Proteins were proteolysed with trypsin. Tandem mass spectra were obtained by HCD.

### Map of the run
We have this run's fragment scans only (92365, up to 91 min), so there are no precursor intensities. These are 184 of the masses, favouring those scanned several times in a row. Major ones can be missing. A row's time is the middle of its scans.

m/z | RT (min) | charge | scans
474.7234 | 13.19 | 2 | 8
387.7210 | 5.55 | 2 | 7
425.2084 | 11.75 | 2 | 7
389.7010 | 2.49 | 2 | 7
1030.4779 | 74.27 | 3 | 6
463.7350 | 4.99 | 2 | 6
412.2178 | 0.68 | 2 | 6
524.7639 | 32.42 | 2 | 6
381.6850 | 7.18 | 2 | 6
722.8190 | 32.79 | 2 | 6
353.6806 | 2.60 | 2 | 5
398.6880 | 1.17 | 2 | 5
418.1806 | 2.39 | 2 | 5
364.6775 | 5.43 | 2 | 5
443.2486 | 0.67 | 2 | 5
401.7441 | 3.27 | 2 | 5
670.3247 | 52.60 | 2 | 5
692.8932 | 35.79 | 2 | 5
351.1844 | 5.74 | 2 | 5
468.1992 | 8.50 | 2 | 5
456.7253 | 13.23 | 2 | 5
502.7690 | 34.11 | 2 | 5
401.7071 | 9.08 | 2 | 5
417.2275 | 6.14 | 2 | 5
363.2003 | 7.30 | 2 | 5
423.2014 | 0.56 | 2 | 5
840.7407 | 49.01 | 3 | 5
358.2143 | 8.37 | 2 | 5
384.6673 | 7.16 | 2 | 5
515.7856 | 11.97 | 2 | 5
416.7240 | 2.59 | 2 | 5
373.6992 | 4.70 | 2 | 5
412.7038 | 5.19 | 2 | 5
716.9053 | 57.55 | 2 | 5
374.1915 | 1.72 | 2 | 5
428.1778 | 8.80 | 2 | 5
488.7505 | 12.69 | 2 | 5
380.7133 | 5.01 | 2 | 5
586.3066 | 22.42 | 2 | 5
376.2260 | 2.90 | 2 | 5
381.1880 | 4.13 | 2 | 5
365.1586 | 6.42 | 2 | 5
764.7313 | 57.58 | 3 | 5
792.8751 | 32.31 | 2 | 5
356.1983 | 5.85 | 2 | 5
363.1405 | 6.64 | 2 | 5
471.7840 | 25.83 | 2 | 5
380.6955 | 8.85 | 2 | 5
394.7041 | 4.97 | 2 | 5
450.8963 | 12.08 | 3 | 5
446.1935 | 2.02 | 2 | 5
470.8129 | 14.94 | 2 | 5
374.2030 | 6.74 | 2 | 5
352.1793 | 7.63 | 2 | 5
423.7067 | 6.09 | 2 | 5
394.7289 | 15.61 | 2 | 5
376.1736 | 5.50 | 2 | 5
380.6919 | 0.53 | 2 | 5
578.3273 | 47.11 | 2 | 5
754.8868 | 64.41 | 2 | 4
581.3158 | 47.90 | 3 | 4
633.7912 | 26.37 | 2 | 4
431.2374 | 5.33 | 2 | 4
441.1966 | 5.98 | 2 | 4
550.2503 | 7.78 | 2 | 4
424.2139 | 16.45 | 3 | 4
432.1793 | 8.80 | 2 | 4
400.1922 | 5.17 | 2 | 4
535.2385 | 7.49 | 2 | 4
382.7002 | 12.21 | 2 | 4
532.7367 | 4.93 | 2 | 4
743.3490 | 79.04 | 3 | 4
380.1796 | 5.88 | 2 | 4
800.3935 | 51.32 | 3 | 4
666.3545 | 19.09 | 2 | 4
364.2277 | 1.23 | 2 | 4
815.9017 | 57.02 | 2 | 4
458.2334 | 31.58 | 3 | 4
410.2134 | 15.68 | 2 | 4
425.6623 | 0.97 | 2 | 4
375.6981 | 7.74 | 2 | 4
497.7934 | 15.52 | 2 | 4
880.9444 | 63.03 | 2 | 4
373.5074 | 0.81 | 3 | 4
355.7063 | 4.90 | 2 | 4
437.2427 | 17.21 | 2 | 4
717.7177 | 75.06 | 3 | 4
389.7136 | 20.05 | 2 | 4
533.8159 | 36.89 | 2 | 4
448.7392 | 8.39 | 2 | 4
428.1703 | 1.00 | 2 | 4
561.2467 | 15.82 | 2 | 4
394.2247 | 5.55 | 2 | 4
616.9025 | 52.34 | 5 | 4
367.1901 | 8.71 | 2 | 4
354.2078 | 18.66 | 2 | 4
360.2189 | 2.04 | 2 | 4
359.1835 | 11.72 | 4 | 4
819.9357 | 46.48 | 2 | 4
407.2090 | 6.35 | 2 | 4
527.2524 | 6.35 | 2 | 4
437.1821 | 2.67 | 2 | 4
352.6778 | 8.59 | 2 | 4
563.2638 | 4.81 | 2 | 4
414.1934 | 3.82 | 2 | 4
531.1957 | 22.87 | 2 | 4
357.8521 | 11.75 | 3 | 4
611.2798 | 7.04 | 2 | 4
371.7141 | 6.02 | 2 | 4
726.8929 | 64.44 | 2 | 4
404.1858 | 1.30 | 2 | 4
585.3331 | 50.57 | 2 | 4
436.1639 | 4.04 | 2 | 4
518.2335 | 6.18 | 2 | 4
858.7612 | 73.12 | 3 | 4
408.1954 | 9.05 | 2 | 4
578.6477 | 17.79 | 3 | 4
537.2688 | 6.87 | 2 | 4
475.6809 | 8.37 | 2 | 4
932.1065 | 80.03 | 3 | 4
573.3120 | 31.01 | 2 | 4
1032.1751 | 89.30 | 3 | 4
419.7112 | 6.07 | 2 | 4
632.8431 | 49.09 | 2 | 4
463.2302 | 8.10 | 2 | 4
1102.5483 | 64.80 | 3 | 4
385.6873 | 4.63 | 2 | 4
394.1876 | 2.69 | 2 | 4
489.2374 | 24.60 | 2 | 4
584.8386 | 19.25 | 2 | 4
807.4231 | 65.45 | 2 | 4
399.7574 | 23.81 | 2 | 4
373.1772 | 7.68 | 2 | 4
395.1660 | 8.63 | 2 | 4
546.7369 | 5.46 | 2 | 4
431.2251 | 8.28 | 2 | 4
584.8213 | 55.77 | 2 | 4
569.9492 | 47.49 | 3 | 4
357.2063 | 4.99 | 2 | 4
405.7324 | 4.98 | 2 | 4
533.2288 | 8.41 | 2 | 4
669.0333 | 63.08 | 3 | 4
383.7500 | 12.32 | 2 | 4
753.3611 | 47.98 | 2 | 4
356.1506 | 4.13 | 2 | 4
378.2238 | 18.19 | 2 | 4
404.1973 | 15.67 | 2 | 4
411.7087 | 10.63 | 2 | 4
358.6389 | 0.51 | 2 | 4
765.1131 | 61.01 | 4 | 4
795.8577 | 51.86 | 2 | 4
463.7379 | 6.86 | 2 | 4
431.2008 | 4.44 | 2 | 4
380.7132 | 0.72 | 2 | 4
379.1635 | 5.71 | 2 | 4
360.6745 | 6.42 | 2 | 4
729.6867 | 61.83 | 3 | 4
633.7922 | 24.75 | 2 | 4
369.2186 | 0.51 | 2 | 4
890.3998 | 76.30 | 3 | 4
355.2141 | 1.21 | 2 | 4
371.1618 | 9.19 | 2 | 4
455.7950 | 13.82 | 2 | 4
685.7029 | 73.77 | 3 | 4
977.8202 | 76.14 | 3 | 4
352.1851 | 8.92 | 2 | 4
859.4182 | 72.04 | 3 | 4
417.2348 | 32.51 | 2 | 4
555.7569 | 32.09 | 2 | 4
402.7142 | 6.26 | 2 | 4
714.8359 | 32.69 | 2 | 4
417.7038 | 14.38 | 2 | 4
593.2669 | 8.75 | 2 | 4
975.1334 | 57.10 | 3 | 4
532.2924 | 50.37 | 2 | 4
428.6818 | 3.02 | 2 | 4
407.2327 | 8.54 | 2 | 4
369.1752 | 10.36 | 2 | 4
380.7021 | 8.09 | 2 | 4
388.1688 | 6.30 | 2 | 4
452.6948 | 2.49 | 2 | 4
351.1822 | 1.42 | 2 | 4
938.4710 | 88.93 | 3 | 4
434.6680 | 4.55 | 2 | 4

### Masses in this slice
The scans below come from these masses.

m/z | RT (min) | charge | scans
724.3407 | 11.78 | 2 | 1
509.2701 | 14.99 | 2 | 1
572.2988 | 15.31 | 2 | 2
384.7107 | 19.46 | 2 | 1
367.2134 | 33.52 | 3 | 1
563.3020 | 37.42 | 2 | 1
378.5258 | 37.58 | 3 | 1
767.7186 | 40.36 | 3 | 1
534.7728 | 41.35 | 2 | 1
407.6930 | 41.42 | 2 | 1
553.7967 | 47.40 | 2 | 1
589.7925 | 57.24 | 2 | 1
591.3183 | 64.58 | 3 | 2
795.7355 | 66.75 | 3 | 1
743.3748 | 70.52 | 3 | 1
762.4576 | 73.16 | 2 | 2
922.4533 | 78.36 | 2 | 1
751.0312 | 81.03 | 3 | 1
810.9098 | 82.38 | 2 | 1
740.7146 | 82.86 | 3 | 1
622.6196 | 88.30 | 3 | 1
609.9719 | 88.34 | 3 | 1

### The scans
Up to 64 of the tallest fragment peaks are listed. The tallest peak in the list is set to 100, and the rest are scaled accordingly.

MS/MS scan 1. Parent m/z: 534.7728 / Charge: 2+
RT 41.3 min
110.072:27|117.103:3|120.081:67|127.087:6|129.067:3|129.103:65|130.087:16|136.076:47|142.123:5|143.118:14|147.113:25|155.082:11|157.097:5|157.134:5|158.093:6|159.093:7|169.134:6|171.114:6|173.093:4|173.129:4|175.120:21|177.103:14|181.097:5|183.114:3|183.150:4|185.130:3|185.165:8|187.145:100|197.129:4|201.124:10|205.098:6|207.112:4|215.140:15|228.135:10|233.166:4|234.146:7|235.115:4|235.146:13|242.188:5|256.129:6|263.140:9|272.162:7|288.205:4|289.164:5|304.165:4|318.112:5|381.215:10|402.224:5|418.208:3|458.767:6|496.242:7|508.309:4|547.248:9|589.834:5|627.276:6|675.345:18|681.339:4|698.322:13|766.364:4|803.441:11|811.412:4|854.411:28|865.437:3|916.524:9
Peaks accounted for:
| m/z | ion |
|---|---|
| 147.11 | y1 |
| 234.15 | y2 |
| 381.22 | y3 |
| 496.24 | y4 |
| 698.32 | y6 |
| 854.41 | y8 |
| 215.14 | b2 |
| 272.16 | b3 |
| 129.10 | y1-H2O |
| 130.09 | y1-NH3 |
| 197.13 | b2-H2O |
| 187.15 | a2 |
| 228.14 | internal GVA |
| 318.11 | internal AMD |
| 120.08 | imm. F |
Best hit: TIGVAMDFSK (0.99)

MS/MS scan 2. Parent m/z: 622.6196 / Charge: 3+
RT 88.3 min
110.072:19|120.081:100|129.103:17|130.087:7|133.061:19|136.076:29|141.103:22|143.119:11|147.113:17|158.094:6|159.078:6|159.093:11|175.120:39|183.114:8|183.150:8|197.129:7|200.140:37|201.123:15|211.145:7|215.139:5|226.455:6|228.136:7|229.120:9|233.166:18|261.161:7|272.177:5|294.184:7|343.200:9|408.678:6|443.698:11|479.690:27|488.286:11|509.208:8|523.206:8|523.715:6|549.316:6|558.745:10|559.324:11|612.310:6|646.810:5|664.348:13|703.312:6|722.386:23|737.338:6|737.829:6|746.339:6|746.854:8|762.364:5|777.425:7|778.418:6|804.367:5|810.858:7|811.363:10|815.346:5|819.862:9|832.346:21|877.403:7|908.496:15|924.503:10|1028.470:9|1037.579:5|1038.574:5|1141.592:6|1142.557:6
Peaks accounted for:
| m/z | ion |
|---|---|
| 175.12 | y1 |
| 488.29 | y4 |
| 559.32 | y5 |
| 722.39 | y6 |
| 908.50 | y8 |
| 746.34 | y13++ |
| 819.86 | y14++ |
| 228.14 | b2 |
| 158.09 | y1-NH3 |
| 737.83 | y13-NH3++ |
| 810.86 | y14-H2O++ |
| 811.36 | y14-NH3++ |
| 200.14 | a2 |
| 120.08 | imm. F |
| 136.08 | imm. Y |
Best hit: NLFDAMLDSVYAALER with a calcium ion in place of two protons (+37.947 Da) (unlocalised) (0.40)

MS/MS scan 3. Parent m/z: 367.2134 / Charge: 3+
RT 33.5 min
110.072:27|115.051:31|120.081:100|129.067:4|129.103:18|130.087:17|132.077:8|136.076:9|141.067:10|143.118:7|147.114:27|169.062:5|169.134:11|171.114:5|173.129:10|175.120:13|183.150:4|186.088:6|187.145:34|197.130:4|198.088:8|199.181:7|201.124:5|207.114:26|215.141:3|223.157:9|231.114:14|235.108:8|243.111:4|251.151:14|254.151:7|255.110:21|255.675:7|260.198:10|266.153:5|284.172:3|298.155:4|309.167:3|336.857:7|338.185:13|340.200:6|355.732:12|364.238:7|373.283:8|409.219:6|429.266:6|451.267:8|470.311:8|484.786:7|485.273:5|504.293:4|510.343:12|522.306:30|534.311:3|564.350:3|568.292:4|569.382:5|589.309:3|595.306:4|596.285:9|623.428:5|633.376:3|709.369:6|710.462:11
Peaks accounted for:
| m/z | ion |
|---|---|
| 147.11 | y1 |
| 260.20 | y2 |
| 373.28 | y3 |
| 187.15 | y3++ |
| 510.34 | y4 |
| 255.68 | y4++ |
| 623.43 | y5 |
| 710.46 | y6 |
| 355.73 | y6++ |
| 429.27 | y7++ |
| 115.05 | b2 |
| 243.11 | b3 |
| 129.10 | y1-H2O |
| 130.09 | y1-NH3 |
| 484.79 | y8-NH3++ |
| 173.13 | internal SL-CO |
| 186.09 | internal GQ |
| 201.12 | internal SL |
| 207.11 | internal FS-CO |
| 223.16 | internal LH-CO |
| 235.11 | internal FS |
| 251.15 | internal LH |
| 338.19 | internal SLH |
| 364.24 | internal LHI |
| 451.27 | internal SLHI |
| 110.07 | imm. H |
| 120.08 | imm. F |
Best hit: GGQFSLHILK (0.99)

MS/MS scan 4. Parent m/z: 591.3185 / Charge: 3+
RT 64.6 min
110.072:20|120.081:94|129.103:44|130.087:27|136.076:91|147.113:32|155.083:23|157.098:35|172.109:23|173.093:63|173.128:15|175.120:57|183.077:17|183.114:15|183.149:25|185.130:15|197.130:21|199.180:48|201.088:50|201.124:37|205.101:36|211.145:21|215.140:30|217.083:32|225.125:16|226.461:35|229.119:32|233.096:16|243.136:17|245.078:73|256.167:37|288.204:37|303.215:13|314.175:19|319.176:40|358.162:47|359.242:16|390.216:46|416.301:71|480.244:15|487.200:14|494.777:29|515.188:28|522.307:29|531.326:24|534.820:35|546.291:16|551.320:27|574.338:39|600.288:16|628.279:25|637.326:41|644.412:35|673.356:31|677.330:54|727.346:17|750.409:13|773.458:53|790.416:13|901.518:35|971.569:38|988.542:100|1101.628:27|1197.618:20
Peaks accounted for:
| m/z | ion |
|---|---|
| 147.11 | y1 |
| 303.22 | y2 |
| 416.30 | y3 |
| 531.33 | y4 |
| 644.41 | y5 |
| 773.46 | y6 |
| 901.52 | y7 |
| 988.54 | y8 |
| 494.78 | y8++ |
| 1101.63 | y9 |
| 551.32 | y9++ |
| 673.36 | y11++ |
| 201.09 | b2 |
| 314.18 | b3 |
| 129.10 | y1-H2O |
| 130.09 | y1-NH3 |
| 183.08 | b2-H2O |
| 173.09 | a2 |
| 358.16 | internal IDE |
Best hit: EALIDELSQELDIRK (0.99)

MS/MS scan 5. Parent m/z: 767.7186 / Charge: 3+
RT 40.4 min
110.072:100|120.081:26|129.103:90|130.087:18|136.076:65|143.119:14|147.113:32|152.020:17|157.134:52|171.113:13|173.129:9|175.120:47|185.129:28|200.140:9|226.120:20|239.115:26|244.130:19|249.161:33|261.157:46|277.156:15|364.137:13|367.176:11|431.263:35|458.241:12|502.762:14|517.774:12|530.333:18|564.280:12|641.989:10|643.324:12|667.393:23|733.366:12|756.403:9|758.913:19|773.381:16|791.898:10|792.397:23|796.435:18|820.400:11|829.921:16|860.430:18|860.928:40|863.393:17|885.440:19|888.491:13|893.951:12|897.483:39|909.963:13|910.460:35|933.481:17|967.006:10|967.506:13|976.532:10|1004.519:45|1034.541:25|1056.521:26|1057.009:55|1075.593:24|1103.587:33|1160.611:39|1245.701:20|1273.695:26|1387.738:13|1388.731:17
Peaks accounted for:
| m/z | ion |
|---|---|
| 175.12 | y1 |
| 530.33 | y4 |
| 667.39 | y5 |
| 796.44 | y6 |
| 897.48 | y7 |
| 1034.54 | y8 |
| 517.77 | y8++ |
| 773.38 | y12++ |
| 829.92 | y13++ |
| 893.95 | y14++ |
| 641.99 | y15+++ |
| 277.16 | b2 |
| 643.32 | b5 |
| 756.40 | b6 |
| 885.44 | y14-NH3++ |
| 249.16 | a2 |
| 367.18 | internal THQ |
| 110.07 | imm. H |
| 120.08 | imm. F |
| 136.08 | imm. Y |
Best hit: YLTHQIFNSYHTEHELLR (0.99)

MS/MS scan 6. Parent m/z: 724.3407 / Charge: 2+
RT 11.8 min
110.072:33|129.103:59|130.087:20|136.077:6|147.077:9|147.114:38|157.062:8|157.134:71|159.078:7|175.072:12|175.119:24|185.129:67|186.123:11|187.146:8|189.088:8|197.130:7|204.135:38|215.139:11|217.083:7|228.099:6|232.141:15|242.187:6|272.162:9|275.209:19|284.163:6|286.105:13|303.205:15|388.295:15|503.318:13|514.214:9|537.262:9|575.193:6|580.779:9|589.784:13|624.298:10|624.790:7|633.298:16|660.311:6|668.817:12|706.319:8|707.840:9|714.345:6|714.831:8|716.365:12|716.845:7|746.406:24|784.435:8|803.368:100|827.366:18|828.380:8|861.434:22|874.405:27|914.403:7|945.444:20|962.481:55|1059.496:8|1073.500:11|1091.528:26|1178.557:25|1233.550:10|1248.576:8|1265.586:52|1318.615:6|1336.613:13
Peaks accounted for:
| m/z | ion |
|---|---|
| 175.12 | y1 |
| 706.32 | y7 |
| 803.37 | y8 |
| 874.41 | y9 |
| 945.44 | y10 |
| 1059.50 | y11 |
| 1233.55 | y13 |
| 215.14 | b2 |
| 197.13 | b2-H2O |
| 284.16 | b3-H2O |
| 187.15 | a2 |
Best hit: LTSSNAAPSSAGNDR (0.99)

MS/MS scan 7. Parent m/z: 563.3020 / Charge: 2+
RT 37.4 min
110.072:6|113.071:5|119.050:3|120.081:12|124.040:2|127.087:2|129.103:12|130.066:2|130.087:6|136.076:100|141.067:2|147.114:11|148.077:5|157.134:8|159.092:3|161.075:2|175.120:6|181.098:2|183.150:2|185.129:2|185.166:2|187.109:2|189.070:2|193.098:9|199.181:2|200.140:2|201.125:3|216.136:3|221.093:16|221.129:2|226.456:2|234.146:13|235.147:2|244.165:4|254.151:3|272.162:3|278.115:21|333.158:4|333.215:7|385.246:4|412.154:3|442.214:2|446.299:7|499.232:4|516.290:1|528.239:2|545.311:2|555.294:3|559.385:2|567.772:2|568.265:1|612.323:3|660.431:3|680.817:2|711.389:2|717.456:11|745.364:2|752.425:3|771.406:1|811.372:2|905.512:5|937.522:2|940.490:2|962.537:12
Peaks accounted for:
| m/z | ion |
|---|---|
| 147.11 | y1 |
| 234.15 | y2 |
| 333.22 | y3 |
| 446.30 | y4 |
| 559.39 | y5 |
| 660.43 | y6 |
| 717.46 | y7 |
| 905.51 | y9 |
| 962.54 | y10 |
| 221.09 | b2 |
| 278.12 | b3 |
| 129.10 | y1-H2O |
| 130.09 | y1-NH3 |
| 216.14 | y2-H2O |
| 193.10 | a2 |
| 161.08 | internal GM-CO |
| 187.11 | internal VS |
| 189.07 | internal GM |
| 254.15 | internal GTI-H2O |
| 272.16 | internal GTI |
| 385.25 | internal GTIL |
| 136.08 | imm. Y |
| 235.15 | y2 M+1 |
Best hit: YGGMGTILVSK (0.99)

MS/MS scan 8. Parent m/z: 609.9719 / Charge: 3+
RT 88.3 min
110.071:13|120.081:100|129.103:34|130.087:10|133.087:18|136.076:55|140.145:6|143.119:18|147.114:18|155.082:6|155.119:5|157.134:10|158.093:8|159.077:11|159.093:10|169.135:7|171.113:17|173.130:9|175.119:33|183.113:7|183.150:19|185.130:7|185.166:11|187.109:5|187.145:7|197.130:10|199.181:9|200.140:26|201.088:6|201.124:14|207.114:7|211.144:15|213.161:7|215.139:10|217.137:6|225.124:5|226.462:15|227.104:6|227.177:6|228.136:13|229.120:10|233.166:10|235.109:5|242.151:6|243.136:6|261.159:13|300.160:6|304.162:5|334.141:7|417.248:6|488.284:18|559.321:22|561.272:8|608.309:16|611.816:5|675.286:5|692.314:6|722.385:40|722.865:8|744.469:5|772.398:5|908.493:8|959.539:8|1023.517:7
Peaks accounted for:
| m/z | ion |
|---|---|
| 175.12 | y1 |
| 304.16 | y2 |
| 417.25 | y3 |
| 488.28 | y4 |
| 559.32 | y5 |
| 722.39 | y6 |
| 908.49 | y8 |
| 1023.52 | y9 |
| 228.14 | b2 |
| 561.27 | b5 |
| 692.31 | b6 |
| 158.09 | y1-NH3 |
| 675.29 | b6-NH3 |
| 200.14 | a2 |
| 157.13 | internal AL-CO |
| 185.13 | internal AL |
| 187.11 | internal SV |
| 201.12 | internal LD-CO |
| 207.11 | internal YA-CO |
| 215.14 | internal LE-CO |
| 225.12 | internal LE-H2O |
| 229.12 | internal LD |
| 233.17 | internal LF-CO |
| 235.11 | internal YA |
| 243.14 | internal LE |
| 261.16 | internal LF |
| 334.14 | internal FDA |
| 120.08 | imm. F |
| 136.08 | imm. Y |
Best hit: NLFDAMLDSVYAALER (0.99)

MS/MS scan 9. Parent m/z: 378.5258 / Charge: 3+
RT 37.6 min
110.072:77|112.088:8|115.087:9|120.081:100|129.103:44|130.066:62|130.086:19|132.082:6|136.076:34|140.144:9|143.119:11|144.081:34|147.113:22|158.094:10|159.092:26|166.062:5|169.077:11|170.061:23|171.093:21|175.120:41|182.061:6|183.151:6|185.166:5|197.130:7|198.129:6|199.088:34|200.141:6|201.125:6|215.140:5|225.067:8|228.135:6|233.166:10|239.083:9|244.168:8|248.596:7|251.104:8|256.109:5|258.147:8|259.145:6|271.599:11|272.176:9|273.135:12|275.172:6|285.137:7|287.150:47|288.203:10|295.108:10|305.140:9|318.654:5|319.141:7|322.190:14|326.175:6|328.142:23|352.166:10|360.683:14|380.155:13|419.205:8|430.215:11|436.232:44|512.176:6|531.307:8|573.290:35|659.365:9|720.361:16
Peaks accounted for:
| m/z | ion |
|---|---|
| 175.12 | y1 |
| 322.19 | y2 |
| 436.23 | y3 |
| 573.29 | y4 |
| 287.15 | y4++ |
| 720.36 | y5 |
| 360.68 | y5++ |
| 158.09 | y1-NH3 |
| 419.21 | y3-NH3 |
| 352.17 | y5-NH3++ |
| 273.14 | a2 |
| 285.14 | internal FH |
| 110.07 | imm. H |
| 112.09 | imm. R-NH3 |
| 120.08 | imm. F |
| 159.09 | imm. W |
Best hit: NWLFHNFR (0.98)

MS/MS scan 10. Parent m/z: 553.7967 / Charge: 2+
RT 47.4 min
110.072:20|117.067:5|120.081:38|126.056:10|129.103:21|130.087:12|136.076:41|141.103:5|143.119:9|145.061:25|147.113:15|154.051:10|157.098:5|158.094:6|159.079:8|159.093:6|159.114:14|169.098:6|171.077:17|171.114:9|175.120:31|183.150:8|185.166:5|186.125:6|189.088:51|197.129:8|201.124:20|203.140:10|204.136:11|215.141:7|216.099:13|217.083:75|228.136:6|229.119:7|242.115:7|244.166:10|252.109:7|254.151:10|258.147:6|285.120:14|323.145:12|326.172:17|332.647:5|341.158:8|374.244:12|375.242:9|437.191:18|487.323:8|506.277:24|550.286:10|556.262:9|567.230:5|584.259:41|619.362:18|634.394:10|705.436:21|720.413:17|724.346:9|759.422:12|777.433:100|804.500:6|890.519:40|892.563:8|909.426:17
Peaks accounted for:
| m/z | ion |
|---|---|
| 175.12 | y1 |
| 506.28 | y4 |
| 619.36 | y5 |
| 720.41 | y6 |
| 777.43 | y7 |
| 890.52 | y8 |
| 217.08 | b2 |
| 158.09 | y1-NH3 |
| 759.42 | y7-H2O |
| 189.09 | a2 |
Best hit: SEIGTLMSLR (0.99)

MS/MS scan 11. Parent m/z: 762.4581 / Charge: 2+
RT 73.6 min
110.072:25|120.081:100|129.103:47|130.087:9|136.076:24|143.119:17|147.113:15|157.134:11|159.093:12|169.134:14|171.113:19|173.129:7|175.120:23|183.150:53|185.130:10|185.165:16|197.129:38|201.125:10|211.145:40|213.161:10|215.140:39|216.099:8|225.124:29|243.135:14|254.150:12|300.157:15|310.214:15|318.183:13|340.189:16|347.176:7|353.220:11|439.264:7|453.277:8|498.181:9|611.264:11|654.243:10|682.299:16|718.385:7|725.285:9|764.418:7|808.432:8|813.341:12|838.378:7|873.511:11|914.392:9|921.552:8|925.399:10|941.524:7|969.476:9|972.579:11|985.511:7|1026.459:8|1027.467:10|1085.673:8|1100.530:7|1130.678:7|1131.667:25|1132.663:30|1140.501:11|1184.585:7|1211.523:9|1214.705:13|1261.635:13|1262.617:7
Peaks accounted for:
| m/z | ion |
|---|---|
| 147.11 | y1 |
| 873.51 | y8 |
| 972.58 | y9 |
| 1085.67 | y10 |
| 1214.71 | y11 |
| 197.13 | b2 |
| 310.21 | b3 |
| 439.26 | b4 |
| 129.10 | y1-H2O |
| 130.09 | y1-NH3 |
| 169.13 | a2 |
Best hit: VPIELVNLVETAVK (0.90)

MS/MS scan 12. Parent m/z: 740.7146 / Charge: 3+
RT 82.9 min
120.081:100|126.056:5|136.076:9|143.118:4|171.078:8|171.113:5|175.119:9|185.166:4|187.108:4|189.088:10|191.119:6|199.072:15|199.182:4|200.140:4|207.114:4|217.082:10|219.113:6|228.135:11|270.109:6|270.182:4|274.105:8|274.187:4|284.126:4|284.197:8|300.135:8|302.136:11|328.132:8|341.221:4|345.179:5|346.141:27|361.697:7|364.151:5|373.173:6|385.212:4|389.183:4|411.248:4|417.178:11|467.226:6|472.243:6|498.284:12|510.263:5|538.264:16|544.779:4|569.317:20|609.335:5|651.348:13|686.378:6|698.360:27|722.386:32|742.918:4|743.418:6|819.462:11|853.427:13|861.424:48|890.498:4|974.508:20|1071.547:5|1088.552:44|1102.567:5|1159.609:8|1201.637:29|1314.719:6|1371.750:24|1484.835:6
Peaks accounted for:
| m/z | ion |
|---|---|
| 175.12 | y1 |
| 274.19 | y2 |
| 411.25 | y3 |
| 498.28 | y4 |
| 569.32 | y5 |
| 698.36 | y6 |
| 861.42 | y7 |
| 974.51 | y8 |
| 1088.55 | y9 |
| 544.78 | y9++ |
| 1201.64 | y10 |
| 1314.72 | y11 |
| 1371.75 | y12 |
| 686.38 | y12++ |
| 1484.84 | y13 |
| 742.92 | y13++ |
| 217.08 | b2 |
| 364.15 | b3 |
| 199.07 | b2-H2O |
| 346.14 | b3-H2O |
| 417.18 | b4-H2O |
| 189.09 | a2 |
| 143.12 | internal LG-CO |
| 171.11 | internal LG |
| 191.12 | internal FA-CO |
| 200.14 | internal LN-CO |
| 219.11 | internal FA |
| 228.14 | internal LN |
| 270.18 | internal VLG |
| 274.11 | internal ASD |
| 284.13 | internal SDV-H2O |
| 284.20 | internal LGL |
| 302.14 | internal SDV |
| 341.22 | internal LLN |
| 373.17 | internal ASDV |
| 385.21 | internal DVLG |
| 120.08 | imm. F |
| 136.08 | imm. Y |
| 743.42 | y13++ M+1 |
Best hit: ESFASDVLGLLNLYEASHVR (0.75)

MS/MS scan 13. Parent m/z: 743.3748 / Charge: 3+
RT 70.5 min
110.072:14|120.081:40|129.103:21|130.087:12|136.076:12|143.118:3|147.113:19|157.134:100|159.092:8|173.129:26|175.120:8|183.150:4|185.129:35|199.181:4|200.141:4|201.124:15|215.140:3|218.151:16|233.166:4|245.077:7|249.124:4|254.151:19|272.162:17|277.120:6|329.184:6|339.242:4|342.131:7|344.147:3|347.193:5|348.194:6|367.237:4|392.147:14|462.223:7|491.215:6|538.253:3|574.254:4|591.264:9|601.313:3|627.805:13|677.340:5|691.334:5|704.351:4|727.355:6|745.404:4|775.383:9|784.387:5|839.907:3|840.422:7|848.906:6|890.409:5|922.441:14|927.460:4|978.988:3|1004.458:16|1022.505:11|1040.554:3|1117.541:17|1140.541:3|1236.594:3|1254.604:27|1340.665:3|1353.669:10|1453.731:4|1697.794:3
Peaks accounted for:
| m/z | ion |
|---|---|
| 147.11 | y1 |
| 218.15 | y2 |
| 347.19 | y3 |
| 462.22 | y4 |
| 591.26 | y5 |
| 704.35 | y6 |
| 775.38 | y7 |
| 890.41 | y8 |
| 1004.46 | y9 |
| 1117.54 | y10 |
| 1254.60 | y11 |
| 627.81 | y11++ |
| 1353.67 | y12 |
| 677.34 | y12++ |
| 784.39 | y14++ |
| 848.91 | y15++ |
| 922.44 | y16++ |
| 978.99 | y17++ |
| 1022.51 | y18++ |
| 185.13 | b2 |
| 272.16 | b3 |
| 1453.73 | b13 |
| 129.10 | y1-H2O |
| 130.09 | y1-NH3 |
| 200.14 | y2-H2O |
| 201.12 | y2-NH3 |
| 329.18 | y3-H2O |
| 1236.59 | y11-H2O |
| 839.91 | y15-H2O++ |
| 254.15 | b3-H2O |
| 367.24 | b4-H2O |
| 157.13 | a2 |
| 245.08 | internal ED |
| 249.12 | internal FE-CO |
| 277.12 | internal FE |
| 344.15 | internal EDV |
| 348.19 | internal SLF |
| 392.15 | internal FED |
| 491.22 | internal FEDV |
| 110.07 | imm. H |
| 120.08 | imm. F |
Best hit: AISLFEDVVHLNDAIEDEAK (0.99)

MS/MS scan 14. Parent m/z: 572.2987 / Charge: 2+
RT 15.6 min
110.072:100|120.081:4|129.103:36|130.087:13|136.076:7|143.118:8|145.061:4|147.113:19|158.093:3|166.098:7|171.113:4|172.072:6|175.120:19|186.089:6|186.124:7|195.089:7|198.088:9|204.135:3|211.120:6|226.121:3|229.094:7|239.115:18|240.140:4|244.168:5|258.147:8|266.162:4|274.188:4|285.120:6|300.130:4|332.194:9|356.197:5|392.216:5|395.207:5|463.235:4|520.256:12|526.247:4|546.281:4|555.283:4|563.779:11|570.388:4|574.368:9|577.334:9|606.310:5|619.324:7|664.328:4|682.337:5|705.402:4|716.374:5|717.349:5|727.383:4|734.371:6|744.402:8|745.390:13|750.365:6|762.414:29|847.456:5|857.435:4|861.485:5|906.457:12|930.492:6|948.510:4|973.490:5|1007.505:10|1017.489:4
Peaks accounted for:
| m/z | ion |
|---|---|
| 175.12 | y1 |
| 546.28 | y4 |
| 973.49 | y9 |
| 171.11 | b2 |
| 158.09 | y1-NH3 |
| 143.12 | a2 |
| 110.07 | imm. H |
| 136.08 | imm. Y |
Best hit: AVGAEAVYAHR (0.35)
Apparently also in the isolation window: HTGVMVGMGQK [z=2] - y1 147.11, b2 239.12, y3 332.19, b4 395.21, y4 463.24, y5 520.26, b5 526.25, y6 619.32, b7 682.34, y7 750.37, y9 906.46, y10 1007.51

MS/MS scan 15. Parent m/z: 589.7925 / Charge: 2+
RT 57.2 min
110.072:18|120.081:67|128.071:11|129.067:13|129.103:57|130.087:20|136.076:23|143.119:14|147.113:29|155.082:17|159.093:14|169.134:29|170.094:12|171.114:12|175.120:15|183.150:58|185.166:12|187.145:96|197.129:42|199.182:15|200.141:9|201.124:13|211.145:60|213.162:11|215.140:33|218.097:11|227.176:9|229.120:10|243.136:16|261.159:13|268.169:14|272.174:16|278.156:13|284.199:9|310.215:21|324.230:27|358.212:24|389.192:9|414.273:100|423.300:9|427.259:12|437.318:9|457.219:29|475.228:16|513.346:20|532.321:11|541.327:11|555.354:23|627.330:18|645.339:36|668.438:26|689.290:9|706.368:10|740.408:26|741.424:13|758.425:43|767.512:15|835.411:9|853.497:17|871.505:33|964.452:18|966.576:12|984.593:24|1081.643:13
Peaks accounted for:
| m/z | ion |
|---|---|
| 147.11 | y1 |
| 278.16 | y2 |
| 706.37 | y5 |
| 835.41 | y6 |
| 964.45 | y7 |
| 215.14 | b2 |
| 129.10 | y1-H2O |
| 130.09 | y1-NH3 |
| 389.19 | y3-H2O |
| 197.13 | b2-H2O |
| 187.15 | a2 |
| 159.09 | imm. W |
Best hit: TLEEWLEMK (0.99)
Apparently also in the isolation window: KIVDVLVEQNIVPGIK [z=3] - y4 414.27, y5 513.35, b5 555.35, b6 668.44, b7 767.51

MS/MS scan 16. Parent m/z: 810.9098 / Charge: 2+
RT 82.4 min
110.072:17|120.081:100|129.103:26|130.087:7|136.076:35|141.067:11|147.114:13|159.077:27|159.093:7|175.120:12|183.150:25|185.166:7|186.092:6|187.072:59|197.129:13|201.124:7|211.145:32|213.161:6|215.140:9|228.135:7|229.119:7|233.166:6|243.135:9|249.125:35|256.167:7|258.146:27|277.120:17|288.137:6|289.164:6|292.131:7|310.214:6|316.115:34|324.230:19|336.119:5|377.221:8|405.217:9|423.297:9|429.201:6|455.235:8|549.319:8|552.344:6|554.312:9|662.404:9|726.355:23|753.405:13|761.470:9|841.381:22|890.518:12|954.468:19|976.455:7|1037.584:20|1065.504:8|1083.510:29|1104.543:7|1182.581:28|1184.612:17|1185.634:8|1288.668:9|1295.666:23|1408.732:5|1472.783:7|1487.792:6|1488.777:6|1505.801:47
Peaks accounted for:
| m/z | ion |
|---|---|
| 175.12 | y1 |
| 289.16 | y3 |
| 549.32 | y5 |
| 662.40 | y6 |
| 761.47 | y7 |
| 890.52 | y8 |
| 1037.58 | y9 |
| 336.12 | b3 |
| 228.14 | internal IGG |
| 120.08 | imm. F |
| 136.08 | imm. Y |
Best hit: YGDTFFEVIFIGGR (0.95)

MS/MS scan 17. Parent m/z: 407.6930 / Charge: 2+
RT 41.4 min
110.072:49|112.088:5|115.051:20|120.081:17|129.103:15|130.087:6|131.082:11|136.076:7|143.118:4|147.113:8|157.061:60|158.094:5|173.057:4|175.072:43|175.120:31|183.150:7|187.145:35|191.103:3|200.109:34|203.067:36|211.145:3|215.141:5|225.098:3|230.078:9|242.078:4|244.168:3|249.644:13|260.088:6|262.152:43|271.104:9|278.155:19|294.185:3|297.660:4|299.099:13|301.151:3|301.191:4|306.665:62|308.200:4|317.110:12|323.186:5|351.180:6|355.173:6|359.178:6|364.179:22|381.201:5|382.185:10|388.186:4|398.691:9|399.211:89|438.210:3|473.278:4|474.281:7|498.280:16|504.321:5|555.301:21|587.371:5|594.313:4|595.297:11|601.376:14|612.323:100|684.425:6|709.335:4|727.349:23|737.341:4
Peaks accounted for:
| m/z | ion |
|---|---|
| 175.12 | y1 |
| 262.15 | y2 |
| 399.21 | y3 |
| 498.28 | y4 |
| 249.64 | y4++ |
| 555.30 | y5 |
| 278.16 | y5++ |
| 612.32 | y6 |
| 306.67 | y6++ |
| 727.35 | y7 |
| 364.18 | y7++ |
| 203.07 | b2 |
| 260.09 | b3 |
| 317.11 | b4 |
| 158.09 | y1-NH3 |
| 381.20 | y3-H2O |
| 382.19 | y3-NH3 |
| 594.31 | y6-H2O |
| 595.30 | y6-NH3 |
| 297.66 | y6-H2O++ |
| 709.34 | y7-H2O |
| 355.17 | y7-H2O++ |
| 242.08 | b3-H2O |
| 299.10 | b4-H2O |
| 175.07 | a2 |
| 398.69 | parent-H2O++ |
| 115.05 | internal GG |
| 173.06 | internal DG |
| 225.10 | internal HS |
| 230.08 | internal DGG |
| 351.18 | internal GGVH |
| 110.07 | imm. H |
| 112.09 | imm. R-NH3 |
Best hit: SDGGVHSR (0.99)

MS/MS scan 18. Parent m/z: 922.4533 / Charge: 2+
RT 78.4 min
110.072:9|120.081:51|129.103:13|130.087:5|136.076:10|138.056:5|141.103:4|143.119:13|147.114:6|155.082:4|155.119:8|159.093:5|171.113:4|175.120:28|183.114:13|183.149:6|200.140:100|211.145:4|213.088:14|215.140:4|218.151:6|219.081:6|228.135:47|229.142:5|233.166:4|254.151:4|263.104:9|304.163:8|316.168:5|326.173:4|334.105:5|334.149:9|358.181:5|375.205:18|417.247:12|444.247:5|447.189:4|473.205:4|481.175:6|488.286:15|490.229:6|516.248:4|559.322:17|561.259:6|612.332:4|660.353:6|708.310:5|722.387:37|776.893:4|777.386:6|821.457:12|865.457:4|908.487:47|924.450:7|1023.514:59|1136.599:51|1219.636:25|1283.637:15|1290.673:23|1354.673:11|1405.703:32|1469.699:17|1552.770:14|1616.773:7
Against scan 8, the neutral mass is about 16.00 Da heavier. Recurring here: scan 8's y1, y2, y3, y4, y5, y6, y8 and y9. Moved by the same mass: scan 8's b6 to 708.31.
Peaks accounted for:
| m/z | ion |
|---|---|
| 175.12 | y1 |
| 304.16 | y2 |
| 417.25 | y3 |
| 488.29 | y4 |
| 559.32 | y5 |
| 722.39 | y6 |
| 821.46 | y7 |
| 908.49 | y8 |
| 1023.51 | y9 |
| 1136.60 | y10 |
| 1283.64 | y11 |
| 1354.67 | y12 |
| 1469.70 | y13 |
| 1616.77 | y14 |
| 228.14 | b2 |
| 375.21 | b3 |
| 490.23 | b4 |
| 708.31 | b6 |
| 1219.64 | y11-CH4SO |
| 1290.67 | y12-CH4SO |
| 1405.70 | y13-CH4SO |
| 1552.77 | y14-CH4SO |
| 358.18 | b3-NH3 |
| 473.21 | b4-NH3 |
| 200.14 | a2 |
| 219.08 | internal AM(+15.99) |
| 263.10 | internal FD |
| 334.11 | internal DAM(+15.99) |
| 481.18 | internal FDAM(+15.99) |
| 120.08 | imm. F |
| 136.08 | imm. Y |
| 229.14 | b2 M+1 |
Best hit: NLFDAM(+15.99)LDSVYAALER (0.90)

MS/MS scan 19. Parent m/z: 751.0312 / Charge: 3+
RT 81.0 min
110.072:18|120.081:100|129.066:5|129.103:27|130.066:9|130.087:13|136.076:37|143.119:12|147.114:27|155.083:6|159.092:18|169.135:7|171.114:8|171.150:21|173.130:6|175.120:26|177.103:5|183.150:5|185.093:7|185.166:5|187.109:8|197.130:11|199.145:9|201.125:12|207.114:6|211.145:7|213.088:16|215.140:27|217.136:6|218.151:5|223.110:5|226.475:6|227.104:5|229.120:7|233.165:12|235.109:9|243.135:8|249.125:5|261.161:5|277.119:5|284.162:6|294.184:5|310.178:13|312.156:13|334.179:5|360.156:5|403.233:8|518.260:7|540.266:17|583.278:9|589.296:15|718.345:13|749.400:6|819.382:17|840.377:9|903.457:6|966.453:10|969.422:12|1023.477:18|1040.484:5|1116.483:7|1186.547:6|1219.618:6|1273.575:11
Peaks accounted for:
| m/z | ion |
|---|---|
| 175.12 | y1 |
| 403.23 | y3 |
| 518.26 | y4 |
| 589.30 | y5 |
| 718.35 | y6 |
| 819.38 | y7 |
| 966.45 | y8 |
| 1023.48 | y9 |
| 1186.55 | y10 |
| 1273.58 | y11 |
| 243.14 | b2 |
| 215.14 | a2 |
| 284.16 | internal PVS |
| 312.16 | internal PDV |
| 540.27 | internal PDVLD |
| 120.08 | imm. F |
| 136.08 | imm. Y |
Best hit: EIPDVLDPVSYGFTEADLDR (0.99)

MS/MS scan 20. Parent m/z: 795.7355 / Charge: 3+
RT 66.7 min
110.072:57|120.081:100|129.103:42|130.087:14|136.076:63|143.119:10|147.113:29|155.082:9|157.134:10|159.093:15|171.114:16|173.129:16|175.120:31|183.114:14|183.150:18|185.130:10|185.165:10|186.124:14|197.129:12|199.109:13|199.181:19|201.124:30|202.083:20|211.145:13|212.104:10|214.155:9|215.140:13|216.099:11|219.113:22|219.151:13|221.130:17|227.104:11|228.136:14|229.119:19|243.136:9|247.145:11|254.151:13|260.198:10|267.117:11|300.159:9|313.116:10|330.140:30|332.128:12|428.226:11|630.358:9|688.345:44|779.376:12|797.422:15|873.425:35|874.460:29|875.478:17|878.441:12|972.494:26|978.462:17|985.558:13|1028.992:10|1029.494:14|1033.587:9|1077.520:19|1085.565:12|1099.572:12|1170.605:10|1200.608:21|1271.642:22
Peaks accounted for:
| m/z | ion |
|---|---|
| 147.11 | y1 |
| 428.23 | y4 |
| 688.35 | y6 |
| 873.43 | y8 |
| 972.49 | y9 |
| 1200.61 | y11 |
| 1271.64 | y12 |
| 202.08 | b2 |
| 330.14 | b3 |
| 129.10 | y1-H2O |
| 130.09 | y1-NH3 |
| 797.42 | y15-H2O++ |
| 313.12 | b3-NH3 |
| 300.16 | internal LAD |
| 332.13 | internal MEA |
| 110.07 | imm. H |
| 136.08 | imm. Y |
Best hit: SNQIMEALNLADIVGQPYGSHK (0.90)

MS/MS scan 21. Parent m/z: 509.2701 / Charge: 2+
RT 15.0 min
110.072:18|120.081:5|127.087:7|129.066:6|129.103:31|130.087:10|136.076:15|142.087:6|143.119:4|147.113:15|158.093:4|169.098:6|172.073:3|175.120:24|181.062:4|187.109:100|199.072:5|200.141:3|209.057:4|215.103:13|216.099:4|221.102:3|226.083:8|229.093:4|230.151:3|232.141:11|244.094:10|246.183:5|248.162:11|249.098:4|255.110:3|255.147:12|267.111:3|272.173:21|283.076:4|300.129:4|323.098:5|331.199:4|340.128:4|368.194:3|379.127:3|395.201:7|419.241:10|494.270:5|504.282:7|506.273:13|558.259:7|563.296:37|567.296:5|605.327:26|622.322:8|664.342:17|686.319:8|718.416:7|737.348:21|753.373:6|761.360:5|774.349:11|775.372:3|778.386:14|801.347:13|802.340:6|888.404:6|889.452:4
Peaks accounted for:
| m/z | ion |
|---|---|
| 175.12 | y1 |
| 504.28 | y4 |
| 605.33 | y5 |
| 718.42 | y6 |
| 129.07 | b2 |
| 300.13 | b4 |
| 395.20 | b5-H2O |
| 158.09 | a3 |
Best hit: AGGNITTVER (0.90)

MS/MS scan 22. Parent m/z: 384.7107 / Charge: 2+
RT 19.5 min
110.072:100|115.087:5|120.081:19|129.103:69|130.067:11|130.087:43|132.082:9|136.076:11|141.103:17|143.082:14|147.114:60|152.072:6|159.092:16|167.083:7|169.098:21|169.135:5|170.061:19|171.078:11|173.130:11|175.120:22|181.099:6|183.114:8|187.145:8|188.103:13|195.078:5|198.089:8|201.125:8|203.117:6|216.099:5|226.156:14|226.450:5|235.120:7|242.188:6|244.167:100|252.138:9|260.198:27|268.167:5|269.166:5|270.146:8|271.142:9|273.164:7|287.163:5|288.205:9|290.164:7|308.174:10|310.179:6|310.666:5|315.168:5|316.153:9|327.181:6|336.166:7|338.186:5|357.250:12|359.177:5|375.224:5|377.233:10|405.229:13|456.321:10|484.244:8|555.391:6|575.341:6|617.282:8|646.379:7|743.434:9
Peaks accounted for: no ion series assigned
Best hit: unassigned

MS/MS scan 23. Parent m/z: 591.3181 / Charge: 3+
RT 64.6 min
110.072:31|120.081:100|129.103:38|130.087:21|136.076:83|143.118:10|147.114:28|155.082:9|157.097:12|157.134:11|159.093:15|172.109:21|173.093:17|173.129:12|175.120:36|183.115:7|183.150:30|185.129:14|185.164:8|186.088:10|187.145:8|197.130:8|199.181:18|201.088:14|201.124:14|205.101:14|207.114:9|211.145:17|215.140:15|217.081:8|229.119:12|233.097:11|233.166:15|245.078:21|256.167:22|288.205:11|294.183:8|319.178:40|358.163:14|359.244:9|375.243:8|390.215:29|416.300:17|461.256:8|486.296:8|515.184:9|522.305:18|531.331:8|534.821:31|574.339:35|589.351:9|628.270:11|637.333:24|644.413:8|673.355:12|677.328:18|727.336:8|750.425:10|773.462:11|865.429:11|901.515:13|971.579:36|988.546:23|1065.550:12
Same precursor as scan 4 and at about the same time. Shared peaks include that scan's y1, y3, y4, y5, y6, y7, y8 and y11++.
Peaks accounted for:
| m/z | ion |
|---|---|
| 147.11 | y1 |
| 416.30 | y3 |
| 531.33 | y4 |
| 644.41 | y5 |
| 773.46 | y6 |
| 901.52 | y7 |
| 988.55 | y8 |
| 673.36 | y11++ |
| 201.09 | b2 |
| 129.10 | y1-H2O |
| 130.09 | y1-NH3 |
| 173.09 | a2 |
Best hit: EALIDELSQELDIRK (0.90)

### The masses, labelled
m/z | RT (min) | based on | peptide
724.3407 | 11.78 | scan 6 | LTSSNAAPSSAGNDR
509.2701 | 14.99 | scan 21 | AGGNITTVER
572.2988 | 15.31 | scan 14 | AVGAEAVYAHR (only a guess)
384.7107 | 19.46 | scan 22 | no label
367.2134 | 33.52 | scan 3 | GGQFSLHILK
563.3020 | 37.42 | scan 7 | YGGMGTILVSK
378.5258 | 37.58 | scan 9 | NWLFHNFR
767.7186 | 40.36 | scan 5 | YLTHQIFNSYHTEHELLR
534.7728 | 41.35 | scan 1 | TIGVAMDFSK
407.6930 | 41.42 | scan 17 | SDGGVHSR
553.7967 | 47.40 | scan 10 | SEIGTLMSLR
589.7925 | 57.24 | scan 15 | TLEEWLEMK
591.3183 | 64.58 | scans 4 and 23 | EALIDELSQELDIRK
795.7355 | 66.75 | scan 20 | SNQIMEALNLADIVGQPYGSHK
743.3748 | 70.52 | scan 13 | AISLFEDVVHLNDAIEDEAK
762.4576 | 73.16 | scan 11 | VPIELVNLVETAVK
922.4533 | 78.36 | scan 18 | NLFDAM(+15.99)LDSVYAALER
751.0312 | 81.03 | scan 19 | EIPDVLDPVSYGFTEADLDR
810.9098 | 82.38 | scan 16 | YGDTFFEVIFIGGR
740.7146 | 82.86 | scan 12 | ESFASDVLGLLNLYEASHVR (uncertain)
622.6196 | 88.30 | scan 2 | NLFDAMLDSVYAALER with a calcium ion in place of two protons (+37.947 Da) (unlocalised) (only a guess)
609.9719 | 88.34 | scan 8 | NLFDAMLDSVYAALER